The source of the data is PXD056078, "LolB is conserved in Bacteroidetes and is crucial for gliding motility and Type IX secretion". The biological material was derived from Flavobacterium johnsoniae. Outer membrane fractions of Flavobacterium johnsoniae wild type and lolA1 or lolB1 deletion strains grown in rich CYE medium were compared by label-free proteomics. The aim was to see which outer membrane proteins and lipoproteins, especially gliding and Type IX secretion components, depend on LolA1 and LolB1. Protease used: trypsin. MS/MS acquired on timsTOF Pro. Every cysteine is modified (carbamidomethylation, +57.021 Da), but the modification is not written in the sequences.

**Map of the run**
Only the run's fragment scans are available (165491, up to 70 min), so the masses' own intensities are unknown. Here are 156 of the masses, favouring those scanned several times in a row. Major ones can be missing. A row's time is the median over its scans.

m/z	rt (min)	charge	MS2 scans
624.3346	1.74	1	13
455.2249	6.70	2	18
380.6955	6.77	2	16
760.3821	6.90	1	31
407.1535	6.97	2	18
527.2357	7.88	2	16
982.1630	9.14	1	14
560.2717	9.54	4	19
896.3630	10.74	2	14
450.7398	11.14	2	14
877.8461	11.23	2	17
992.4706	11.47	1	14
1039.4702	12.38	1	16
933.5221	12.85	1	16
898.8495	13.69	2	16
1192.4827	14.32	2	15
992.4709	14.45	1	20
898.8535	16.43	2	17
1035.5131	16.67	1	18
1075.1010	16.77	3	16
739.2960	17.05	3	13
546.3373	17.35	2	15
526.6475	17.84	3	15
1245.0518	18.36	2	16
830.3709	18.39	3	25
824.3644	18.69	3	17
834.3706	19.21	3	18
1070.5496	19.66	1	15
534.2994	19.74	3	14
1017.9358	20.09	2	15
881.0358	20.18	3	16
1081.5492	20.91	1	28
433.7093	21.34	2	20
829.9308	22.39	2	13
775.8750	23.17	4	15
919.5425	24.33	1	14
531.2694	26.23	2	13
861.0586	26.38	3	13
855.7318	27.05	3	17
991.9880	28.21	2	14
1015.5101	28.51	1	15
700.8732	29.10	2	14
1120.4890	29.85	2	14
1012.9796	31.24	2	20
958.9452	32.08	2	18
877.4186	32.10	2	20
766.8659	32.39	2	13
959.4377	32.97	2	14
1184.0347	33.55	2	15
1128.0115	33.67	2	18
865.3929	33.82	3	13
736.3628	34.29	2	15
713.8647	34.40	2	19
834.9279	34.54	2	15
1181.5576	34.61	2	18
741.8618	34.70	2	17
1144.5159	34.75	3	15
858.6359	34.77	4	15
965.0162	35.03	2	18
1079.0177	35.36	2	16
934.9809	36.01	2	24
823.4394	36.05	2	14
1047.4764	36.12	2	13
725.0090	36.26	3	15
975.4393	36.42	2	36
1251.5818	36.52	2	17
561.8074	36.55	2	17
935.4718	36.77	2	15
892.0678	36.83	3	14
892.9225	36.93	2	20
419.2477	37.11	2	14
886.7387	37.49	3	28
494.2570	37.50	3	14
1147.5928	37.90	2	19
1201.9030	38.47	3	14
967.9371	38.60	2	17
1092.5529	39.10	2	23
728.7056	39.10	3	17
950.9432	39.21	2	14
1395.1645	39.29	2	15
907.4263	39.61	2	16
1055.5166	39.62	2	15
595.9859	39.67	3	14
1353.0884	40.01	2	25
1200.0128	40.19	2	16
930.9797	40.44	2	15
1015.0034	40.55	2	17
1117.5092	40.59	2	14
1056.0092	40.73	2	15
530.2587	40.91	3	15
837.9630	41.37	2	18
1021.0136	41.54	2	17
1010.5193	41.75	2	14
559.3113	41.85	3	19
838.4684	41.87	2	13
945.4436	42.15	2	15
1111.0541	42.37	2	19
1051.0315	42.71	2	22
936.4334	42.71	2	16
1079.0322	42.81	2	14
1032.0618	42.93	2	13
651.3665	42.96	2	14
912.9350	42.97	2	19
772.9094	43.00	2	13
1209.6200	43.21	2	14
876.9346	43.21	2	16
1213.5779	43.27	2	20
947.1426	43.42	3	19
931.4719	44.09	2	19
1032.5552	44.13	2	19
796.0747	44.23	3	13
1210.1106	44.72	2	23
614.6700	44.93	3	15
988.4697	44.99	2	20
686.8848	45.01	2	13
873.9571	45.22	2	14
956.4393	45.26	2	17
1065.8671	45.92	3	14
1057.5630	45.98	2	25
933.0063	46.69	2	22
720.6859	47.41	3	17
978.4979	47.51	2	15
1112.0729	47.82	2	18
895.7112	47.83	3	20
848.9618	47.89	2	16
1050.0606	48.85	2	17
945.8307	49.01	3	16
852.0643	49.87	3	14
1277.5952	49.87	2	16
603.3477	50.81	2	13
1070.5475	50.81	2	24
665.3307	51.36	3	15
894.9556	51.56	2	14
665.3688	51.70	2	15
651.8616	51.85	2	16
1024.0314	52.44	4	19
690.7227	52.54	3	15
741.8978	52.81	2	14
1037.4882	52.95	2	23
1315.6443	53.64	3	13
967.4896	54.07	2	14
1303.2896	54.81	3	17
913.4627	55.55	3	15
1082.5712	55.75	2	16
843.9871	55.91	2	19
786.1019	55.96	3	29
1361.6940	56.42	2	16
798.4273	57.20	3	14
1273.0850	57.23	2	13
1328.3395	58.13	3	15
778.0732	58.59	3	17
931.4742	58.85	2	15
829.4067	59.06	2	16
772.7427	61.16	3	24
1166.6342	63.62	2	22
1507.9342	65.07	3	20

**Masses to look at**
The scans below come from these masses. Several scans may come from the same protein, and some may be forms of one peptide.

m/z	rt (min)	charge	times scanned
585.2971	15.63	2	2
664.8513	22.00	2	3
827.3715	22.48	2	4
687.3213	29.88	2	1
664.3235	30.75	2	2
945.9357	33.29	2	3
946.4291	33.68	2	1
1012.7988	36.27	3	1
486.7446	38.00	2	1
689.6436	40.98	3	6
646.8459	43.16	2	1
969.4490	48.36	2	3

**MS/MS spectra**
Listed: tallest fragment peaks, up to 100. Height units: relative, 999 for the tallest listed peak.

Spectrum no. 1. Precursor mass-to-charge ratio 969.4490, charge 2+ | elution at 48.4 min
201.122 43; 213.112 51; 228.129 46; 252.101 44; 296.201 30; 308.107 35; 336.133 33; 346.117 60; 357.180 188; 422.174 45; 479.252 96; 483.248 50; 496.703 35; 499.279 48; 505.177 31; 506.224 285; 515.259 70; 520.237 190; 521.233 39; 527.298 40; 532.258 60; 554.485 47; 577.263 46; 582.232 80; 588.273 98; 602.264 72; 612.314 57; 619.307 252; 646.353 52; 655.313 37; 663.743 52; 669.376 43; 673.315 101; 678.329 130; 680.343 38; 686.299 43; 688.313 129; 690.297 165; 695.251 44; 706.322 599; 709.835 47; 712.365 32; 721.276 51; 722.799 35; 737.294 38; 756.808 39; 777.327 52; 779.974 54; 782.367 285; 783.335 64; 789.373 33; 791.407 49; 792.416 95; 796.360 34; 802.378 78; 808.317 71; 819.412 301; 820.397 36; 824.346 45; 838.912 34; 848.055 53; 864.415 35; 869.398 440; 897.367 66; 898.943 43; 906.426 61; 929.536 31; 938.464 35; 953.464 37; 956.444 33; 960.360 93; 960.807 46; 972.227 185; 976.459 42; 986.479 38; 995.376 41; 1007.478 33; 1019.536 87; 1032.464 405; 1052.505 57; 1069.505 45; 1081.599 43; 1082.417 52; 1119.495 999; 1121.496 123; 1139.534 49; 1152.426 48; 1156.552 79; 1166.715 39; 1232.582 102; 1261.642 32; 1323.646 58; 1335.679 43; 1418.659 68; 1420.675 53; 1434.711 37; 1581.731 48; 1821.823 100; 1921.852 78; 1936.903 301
Fragment assignments:
internal IS 201.122
b3 357.180
y4 506.224
b4 520.237
y5 619.307
a5 678.329
b5-18 688.313
b5 706.322
y11^2+ 709.835
y6 782.367
a6 791.407
b6-17 802.378
b6 819.412
y7 869.398
b7 906.426
y8 1032.464
b8 1069.505
y9 1119.495
b9 1156.552
y10 1232.582
y11 1418.659
y12 1581.731
Suggested sequence: NLEYWISYSYIDSER
Chance of being right: 0.99
From: TonB-dependent receptor, plug (Fjoh_4916, A5FA54)

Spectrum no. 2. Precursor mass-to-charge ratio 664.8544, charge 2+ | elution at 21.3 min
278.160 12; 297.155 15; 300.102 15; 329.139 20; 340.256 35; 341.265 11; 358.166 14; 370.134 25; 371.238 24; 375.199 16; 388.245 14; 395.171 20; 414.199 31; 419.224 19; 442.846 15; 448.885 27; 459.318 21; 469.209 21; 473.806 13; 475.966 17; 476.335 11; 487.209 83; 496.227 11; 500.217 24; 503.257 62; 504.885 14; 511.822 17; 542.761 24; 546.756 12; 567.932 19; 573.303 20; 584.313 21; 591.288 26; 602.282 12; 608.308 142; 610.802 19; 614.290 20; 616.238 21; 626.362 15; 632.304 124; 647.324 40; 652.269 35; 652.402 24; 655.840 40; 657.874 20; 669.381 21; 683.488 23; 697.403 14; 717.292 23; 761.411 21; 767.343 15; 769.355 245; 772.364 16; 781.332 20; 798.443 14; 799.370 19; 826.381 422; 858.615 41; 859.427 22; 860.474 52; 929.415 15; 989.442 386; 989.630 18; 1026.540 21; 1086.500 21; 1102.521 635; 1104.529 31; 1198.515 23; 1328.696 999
Fragment assignments:
b3 340.256
y3 375.199
y4 503.257
y9-18^2+ 542.761
y10^2+ 608.308
y5-18 614.290
y5 632.304
parent-18^2+ 655.840
b6 697.403
y6 769.355
y7 826.381
y8 989.442
y9 1102.521
parent 1328.696
Suggested sequence: LILYGHEQAER
Chance of being right: 0.99
From: Predicted N-acetyltransferase YhbS (SAMN05444388_10612, A0A1M5PQY7)

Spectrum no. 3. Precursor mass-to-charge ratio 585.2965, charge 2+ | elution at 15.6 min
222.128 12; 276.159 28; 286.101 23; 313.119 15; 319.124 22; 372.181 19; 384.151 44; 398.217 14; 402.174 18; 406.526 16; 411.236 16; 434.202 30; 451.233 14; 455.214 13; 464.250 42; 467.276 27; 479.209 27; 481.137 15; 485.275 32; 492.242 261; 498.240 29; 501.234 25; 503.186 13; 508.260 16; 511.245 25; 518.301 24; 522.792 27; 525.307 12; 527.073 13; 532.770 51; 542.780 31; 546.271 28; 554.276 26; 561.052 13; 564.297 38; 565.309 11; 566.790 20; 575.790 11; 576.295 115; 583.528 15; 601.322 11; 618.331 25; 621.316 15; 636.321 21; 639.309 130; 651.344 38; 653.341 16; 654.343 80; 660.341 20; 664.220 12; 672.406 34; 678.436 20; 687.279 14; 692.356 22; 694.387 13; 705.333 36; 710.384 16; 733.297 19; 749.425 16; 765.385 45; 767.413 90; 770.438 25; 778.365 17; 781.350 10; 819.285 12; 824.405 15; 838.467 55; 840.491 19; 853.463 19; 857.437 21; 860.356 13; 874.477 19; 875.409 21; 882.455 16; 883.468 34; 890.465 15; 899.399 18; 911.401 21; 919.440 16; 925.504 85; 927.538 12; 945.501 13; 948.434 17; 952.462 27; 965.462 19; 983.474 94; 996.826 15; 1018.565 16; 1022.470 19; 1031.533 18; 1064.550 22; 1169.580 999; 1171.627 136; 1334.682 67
Fragment assignments:
internal KFST 464.250
y4 492.242
b9^2+ 498.240
y9-18^2+ 532.770
parent-18^2+ 576.295
y5 639.309
b6-18 660.341
b7 765.385
y6 767.413
y8-18 965.462
y8 983.474
y9-18 1064.550
parent 1169.580
Suggested sequence: SVTDKFSTER
Chance of being right: 0.99
From: Peptidase S8/S53 domain-containing protein (Fjoh_3058, A5FFE9)

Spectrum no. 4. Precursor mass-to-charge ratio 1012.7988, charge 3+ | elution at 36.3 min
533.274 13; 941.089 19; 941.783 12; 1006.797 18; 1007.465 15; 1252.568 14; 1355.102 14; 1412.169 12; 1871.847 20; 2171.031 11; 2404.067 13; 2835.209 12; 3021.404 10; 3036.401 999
Fragment assignments:
b5 533.274
parent-18^3+ 1006.797
y22^2+ 1252.568
parent 3036.401
Suggested sequence: SQIGFTNSFSTGRPYNDPNQTQFMNGK
Chance of being right: 0.60
From: TonB-dependent receptor, plug (Fjoh_4916, A5FA54), if the peptide is right

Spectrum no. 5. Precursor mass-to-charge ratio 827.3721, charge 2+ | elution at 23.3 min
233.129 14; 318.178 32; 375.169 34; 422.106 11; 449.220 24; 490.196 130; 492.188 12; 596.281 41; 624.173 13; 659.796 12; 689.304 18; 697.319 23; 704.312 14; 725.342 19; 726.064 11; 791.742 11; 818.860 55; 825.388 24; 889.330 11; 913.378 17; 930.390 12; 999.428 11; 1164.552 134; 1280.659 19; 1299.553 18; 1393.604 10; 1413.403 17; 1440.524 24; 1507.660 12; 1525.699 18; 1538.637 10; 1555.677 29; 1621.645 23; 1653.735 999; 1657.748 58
Fragment assignments:
a2 233.129
y3 318.178
b3 375.169
y4 449.220
b4 490.196
y5 596.281
y12^2+ 697.319
parent-17^2+ 818.860
y7 825.388
b8-17 913.378
b8 930.390
y10 1164.552
y12 1393.604
parent 1653.735
Suggested sequence: PYNDPNQTQFMNGK
Chance of being right: 0.99
From: TonB-dependent receptor, plug (Fjoh_4916, A5FA54)

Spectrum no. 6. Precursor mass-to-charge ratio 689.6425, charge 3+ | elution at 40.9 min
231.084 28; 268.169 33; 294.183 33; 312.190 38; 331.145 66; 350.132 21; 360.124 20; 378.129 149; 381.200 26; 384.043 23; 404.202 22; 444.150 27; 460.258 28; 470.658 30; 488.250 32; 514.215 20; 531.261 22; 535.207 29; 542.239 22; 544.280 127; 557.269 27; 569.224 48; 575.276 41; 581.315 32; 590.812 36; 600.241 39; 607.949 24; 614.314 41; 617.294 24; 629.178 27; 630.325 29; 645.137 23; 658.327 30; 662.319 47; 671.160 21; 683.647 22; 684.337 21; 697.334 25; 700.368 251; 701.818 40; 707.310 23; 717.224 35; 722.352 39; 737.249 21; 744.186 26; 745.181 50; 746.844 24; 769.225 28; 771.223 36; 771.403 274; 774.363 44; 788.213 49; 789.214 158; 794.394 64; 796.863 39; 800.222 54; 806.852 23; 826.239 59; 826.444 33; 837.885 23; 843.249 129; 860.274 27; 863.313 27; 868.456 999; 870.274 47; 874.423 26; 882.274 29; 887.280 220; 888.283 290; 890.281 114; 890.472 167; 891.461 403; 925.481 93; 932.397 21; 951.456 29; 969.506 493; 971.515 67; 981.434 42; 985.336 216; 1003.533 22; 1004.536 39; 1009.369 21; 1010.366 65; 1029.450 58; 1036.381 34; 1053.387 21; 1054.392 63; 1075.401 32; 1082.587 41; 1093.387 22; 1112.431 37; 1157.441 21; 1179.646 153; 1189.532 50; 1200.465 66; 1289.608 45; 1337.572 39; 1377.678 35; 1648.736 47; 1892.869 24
Fragment assignments: none
Suggested sequence: none found

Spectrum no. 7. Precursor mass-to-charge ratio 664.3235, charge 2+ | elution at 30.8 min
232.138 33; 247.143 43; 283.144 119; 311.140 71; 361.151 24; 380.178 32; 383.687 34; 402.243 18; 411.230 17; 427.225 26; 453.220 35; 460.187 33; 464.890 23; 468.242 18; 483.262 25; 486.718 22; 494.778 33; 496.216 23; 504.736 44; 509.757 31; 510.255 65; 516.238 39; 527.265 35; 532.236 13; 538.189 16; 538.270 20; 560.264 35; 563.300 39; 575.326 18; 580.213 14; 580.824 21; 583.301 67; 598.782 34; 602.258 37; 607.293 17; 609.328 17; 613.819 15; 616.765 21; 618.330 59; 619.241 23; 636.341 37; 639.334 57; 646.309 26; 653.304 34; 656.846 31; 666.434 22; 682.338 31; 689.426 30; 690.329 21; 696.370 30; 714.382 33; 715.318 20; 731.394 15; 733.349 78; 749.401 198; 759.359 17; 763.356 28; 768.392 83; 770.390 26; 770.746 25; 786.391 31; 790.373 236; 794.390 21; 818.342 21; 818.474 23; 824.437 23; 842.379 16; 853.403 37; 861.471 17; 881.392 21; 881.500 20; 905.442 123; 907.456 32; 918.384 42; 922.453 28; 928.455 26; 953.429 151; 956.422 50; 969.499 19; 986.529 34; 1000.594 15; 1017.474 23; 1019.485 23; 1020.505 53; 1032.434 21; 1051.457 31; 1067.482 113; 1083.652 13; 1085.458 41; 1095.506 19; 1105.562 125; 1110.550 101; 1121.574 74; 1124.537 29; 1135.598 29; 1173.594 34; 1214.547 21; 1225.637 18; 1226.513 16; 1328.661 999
Fragment assignments:
y3 402.243
b4 538.270
y10-18^2+ 598.782
y5 618.330
y6 733.349
y7 790.373
y8 953.429
y9 1067.482
y10 1214.547
Suggested sequence: LFNYGDSELNR
Chance of being right: 0.90
From: Peptidase S8/S53 domain-containing protein (Fjoh_3058, A5FFE9)
Apparently also in the isolation window: YFLHEIDTYK (2+, m/z 664.83): b2 311.140, y5 639.334, b5 690.329, y7 905.442, b8 1019.485

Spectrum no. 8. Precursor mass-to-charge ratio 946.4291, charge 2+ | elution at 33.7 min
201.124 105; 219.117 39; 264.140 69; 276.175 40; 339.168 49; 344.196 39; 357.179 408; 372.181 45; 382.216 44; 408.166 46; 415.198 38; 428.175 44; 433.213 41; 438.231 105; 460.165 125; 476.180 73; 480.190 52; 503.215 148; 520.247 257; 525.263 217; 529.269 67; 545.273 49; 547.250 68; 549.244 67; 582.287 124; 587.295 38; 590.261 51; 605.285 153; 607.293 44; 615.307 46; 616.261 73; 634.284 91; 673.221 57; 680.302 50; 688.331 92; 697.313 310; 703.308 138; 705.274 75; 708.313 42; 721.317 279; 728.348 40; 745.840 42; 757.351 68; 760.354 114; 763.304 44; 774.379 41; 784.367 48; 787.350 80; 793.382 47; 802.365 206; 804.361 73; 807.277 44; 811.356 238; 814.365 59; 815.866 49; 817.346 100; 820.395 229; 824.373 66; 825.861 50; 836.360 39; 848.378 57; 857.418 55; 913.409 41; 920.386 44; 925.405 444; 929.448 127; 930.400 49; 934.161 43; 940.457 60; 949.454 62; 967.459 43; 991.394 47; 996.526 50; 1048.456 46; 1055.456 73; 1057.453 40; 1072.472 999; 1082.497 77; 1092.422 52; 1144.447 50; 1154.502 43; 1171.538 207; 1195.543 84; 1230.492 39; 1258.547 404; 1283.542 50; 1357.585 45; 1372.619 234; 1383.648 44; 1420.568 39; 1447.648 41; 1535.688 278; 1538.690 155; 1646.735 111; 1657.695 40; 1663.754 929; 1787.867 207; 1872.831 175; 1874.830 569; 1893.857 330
Fragment assignments:
a2 201.124
b3-18 339.168
b3 357.179
y4 438.231
b4-17 503.215
b4 520.247
y5 525.263
y6 582.287
b5-18 616.261
b5 634.284
y7-17 680.302
y7 697.313
b6-18 703.308
b6 721.317
b7-18 802.365
y8 811.356
b7 820.395
y9 925.405
b8-18 949.454
b8 967.459
y10-17 1055.456
y10 1072.472
y11-17 1154.502
y11 1171.538
b10 1195.543
y12 1258.547
y13 1372.619
y14 1535.688
y15-17 1646.735
b15-17 1657.695
y15 1663.754
Suggested sequence: DIQYNSVFNNN(deam)GSGYAK
Chance of being right: 0.99
From: TonB-dependent receptor, plug (Fjoh_4916, A5FA54)

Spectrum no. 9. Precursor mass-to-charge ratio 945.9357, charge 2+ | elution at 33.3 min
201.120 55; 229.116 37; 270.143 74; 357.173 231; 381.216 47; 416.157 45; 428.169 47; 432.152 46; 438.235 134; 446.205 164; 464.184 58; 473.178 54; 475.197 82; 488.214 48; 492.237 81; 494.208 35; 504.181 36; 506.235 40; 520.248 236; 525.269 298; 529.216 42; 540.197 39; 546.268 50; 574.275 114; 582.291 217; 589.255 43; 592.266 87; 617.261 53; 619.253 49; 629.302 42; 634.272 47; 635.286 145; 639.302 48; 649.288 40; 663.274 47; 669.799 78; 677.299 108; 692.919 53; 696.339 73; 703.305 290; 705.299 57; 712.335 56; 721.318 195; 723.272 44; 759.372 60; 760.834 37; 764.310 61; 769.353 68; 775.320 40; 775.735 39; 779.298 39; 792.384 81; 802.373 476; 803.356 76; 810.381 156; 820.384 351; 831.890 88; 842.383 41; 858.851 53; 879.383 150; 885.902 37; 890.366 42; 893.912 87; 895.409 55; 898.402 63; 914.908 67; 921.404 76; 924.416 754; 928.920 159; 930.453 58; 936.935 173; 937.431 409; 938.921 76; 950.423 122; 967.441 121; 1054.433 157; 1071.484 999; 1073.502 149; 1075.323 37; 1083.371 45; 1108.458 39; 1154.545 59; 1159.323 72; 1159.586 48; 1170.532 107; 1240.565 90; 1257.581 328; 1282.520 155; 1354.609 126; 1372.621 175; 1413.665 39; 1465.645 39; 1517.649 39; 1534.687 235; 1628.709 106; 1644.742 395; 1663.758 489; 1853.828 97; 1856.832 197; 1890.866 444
Compared with scan 8, this peptide measures about 0.99 Da lighter. Recurring here: scan 8's b4, b5, b6, b7, b8, y4, y5 and y6. Moved by the same mass: that scan's y7 to 696.339, y8 to 810.381, y9 to 924.416, y10 to 1071.484, y11 to 1170.532.
Fragment assignments:
a2 201.120
b2 229.116
b3 357.173
y3 381.216
y4 438.235
b4 520.248
y5 525.269
y6 582.291
b5-17 617.261
y12^2+ 629.302
b5 634.272
y7 696.339
b6-18 703.305
b6 721.318
a7 792.384
b7-18 802.373
b7-17 803.356
y8 810.381
b7 820.384
y15^2+ 831.890
y9 924.416
parent-18^2+ 936.935
parent-17^2+ 937.431
b8-17 950.423
b8 967.441
y10 1071.484
y11 1170.532
y12-17 1240.565
y12 1257.581
y13-17 1354.609
y14-17 1517.649
y14 1534.687
y15-18 1644.742
parent 1890.866
Suggested sequence: DIQYNSVFNNNGSGYAK
Chance of being right: 0.99
From: TonB-dependent receptor, plug (Fjoh_4916, A5FA54)

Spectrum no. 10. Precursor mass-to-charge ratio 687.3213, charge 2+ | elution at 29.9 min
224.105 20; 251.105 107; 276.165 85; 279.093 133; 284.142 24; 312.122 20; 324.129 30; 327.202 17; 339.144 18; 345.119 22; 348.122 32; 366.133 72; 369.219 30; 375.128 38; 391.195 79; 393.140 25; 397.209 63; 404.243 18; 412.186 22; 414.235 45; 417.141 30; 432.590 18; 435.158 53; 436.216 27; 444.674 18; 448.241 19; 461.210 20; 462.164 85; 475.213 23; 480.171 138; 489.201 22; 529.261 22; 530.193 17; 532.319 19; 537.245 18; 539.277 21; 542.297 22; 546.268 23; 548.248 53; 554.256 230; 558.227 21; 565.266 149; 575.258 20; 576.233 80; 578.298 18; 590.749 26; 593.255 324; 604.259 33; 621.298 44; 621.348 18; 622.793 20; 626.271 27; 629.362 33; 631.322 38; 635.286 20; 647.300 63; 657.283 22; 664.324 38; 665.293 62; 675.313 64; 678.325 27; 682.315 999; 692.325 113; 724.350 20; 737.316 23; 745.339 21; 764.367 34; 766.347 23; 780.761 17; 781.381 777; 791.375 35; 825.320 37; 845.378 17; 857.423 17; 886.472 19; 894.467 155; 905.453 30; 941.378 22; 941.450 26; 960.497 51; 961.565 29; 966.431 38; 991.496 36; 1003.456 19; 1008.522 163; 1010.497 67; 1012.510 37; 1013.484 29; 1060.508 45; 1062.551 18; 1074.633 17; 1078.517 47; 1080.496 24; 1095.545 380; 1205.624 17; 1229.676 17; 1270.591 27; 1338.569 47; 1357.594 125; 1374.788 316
Fragment assignments:
a2 251.105
y2 276.165
b2 279.093
internal NLV 327.202
b3-18 348.122
b3 366.133
y3 391.195
internal SNLV 414.235
b4-18 462.164
b4 480.171
y9-18^2+ 539.277
y4 554.256
b5-17 576.233
b5 593.255
y10-17^2+ 621.298
y5-17 665.293
parent-18^2+ 678.325
y5 682.315
b6 692.325
y6-17 764.367
y6 781.381
y7 894.467
b8-17 966.431
y8-17 991.496
y8 1008.522
y9-17 1078.517
y9 1095.545
Suggested sequence: DYSNLVQYDTR
Chance of being right: 0.99
From: TonB-dependent receptor, plug (Fjoh_4916, A5FA54)

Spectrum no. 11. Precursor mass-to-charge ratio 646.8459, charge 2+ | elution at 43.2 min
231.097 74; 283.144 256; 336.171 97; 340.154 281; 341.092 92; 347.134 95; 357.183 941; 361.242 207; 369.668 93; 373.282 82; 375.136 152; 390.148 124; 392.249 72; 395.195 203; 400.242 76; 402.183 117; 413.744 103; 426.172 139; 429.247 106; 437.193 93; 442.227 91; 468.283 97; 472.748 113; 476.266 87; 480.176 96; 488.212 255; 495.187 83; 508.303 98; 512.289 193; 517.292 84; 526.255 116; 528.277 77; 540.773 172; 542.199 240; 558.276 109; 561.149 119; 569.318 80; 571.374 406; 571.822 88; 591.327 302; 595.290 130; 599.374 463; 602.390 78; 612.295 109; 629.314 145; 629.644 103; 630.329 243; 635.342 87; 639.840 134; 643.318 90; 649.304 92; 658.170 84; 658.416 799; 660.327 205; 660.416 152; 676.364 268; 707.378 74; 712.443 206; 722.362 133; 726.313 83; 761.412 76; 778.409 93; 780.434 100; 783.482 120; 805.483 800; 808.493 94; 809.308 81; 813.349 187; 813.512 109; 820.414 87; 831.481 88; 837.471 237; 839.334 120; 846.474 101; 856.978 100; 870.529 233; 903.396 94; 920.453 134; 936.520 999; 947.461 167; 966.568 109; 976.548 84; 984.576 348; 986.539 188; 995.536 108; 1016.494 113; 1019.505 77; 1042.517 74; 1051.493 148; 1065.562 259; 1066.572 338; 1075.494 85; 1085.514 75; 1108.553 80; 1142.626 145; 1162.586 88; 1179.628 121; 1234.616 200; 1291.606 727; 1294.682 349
Fragment assignments:
b3-17 340.154
b3 357.183
y3 373.282
internal NEM 375.136
b4 488.212
y5 571.374
y6 658.416
y7 805.483
b8-17 903.396
y8 936.520
b9-17 1016.494
y9 1065.562
y9 13C 1066.572
y10-17 1162.586
y10 1179.628
Suggested sequence: LNEMFSPTLLK
Chance of being right: 0.99
From: Peptidase S8/S53 domain-containing protein (Fjoh_3058, A5FFE9)

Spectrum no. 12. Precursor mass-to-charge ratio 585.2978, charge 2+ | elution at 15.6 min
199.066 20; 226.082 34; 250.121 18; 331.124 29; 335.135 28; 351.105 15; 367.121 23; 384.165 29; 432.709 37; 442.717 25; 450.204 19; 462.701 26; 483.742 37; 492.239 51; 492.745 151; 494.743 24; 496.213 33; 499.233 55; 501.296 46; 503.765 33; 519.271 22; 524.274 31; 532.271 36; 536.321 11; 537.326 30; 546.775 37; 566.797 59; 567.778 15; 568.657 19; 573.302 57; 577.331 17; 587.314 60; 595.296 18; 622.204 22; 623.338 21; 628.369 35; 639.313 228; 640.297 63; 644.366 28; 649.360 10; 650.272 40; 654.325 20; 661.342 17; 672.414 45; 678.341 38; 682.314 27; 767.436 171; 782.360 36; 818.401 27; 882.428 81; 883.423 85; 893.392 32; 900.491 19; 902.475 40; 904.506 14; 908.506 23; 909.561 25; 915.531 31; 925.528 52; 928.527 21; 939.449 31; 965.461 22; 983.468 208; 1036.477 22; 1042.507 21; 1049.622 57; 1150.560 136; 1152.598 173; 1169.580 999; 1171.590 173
Same precursor as scan 3 and at about the same time. The peaks in common include scan 3's y4, y5 and y8.
Fragment assignments:
y7-18^2+ 432.709
y4 492.239
y5 639.313
b6 678.341
y7 882.428
y8-18 965.461
y8 983.468
parent 1169.580
Suggested sequence: SVTDKFSTER
Chance of being right: 0.90
From: Peptidase S8/S53 domain-containing protein (Fjoh_3058, A5FFE9)

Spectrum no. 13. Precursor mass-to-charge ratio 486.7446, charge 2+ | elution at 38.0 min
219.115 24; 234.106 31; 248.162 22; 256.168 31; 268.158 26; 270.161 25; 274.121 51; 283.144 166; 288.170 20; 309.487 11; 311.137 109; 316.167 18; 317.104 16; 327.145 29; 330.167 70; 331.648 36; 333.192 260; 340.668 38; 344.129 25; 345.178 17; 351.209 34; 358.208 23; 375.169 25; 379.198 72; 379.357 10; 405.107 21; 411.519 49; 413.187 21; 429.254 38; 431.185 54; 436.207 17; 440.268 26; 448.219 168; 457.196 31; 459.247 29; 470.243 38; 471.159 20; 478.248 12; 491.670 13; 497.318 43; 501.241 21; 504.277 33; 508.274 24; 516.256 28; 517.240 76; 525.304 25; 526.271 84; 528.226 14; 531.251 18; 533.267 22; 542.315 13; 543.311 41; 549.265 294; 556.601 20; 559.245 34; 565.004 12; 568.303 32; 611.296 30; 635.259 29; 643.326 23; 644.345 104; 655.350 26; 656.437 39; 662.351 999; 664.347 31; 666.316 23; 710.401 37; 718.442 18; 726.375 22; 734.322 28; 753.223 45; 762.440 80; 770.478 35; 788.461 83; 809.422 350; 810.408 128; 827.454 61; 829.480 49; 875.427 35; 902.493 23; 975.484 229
Fragment assignments:
a2 283.144
b2 311.137
y2-17 316.167
internal ITD 330.167
y2 333.192
y3 448.219
y4-18 531.251
y4 549.265
y5-18 644.345
y5 662.351
y6 809.422
Suggested sequence: YFITDWK
Chance of being right: 0.99
From: TonB-dependent receptor, plug (Fjoh_4916, A5FA54)

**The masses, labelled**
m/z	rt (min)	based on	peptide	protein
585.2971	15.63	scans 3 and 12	SVTDKFSTER	Peptidase S8/S53 domain-containing protein (A5FFE9)
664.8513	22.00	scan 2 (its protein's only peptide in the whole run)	LILYGHEQAER	Predicted N-acetyltransferase YhbS (A0A1M5PQY7) (rests on one peptide)
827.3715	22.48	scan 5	PYNDPNQTQFMNGK	TonB-dependent receptor, plug (A5FA54)
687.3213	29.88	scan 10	DYSNLVQYDTR	TonB-dependent receptor, plug (A5FA54)
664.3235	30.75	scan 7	LFNYGDSELNR	Peptidase S8/S53 domain-containing protein (A5FFE9)
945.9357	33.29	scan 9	DIQYNSVFNNNGSGYAK	TonB-dependent receptor, plug (A5FA54)
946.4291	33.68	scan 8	DIQYNSVFNNN(deam)GSGYAK	TonB-dependent receptor, plug (A5FA54)
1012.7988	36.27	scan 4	SQIGFTNSFSTGRPYNDPNQTQFMNGK (uncertain)	TonB-dependent receptor, plug (A5FA54), if the peptide is right
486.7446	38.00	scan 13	YFITDWK	TonB-dependent receptor, plug (A5FA54)
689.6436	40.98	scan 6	unassigned	-
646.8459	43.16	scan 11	LNEMFSPTLLK	Peptidase S8/S53 domain-containing protein (A5FFE9)
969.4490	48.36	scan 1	NLEYWISYSYIDSER	TonB-dependent receptor, plug (A5FA54)

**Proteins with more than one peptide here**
- Scans 1, 5, 8, 9, 10 and 13: 5 peptides of TonB-dependent receptor, plug (Fjoh_4916, A5FA54). These scans cover residues 524-551, 565-579, 604-610 and 624-637 of its 719 residues. Scan 4 may belong here too.
- Scans 3, 7, 11 and 12: 3 peptides of Peptidase S8/S53 domain-containing protein (Fjoh_3058, A5FFE9). These scans cover residues 169-179, 513-523 and 670-679 of its 790 residues.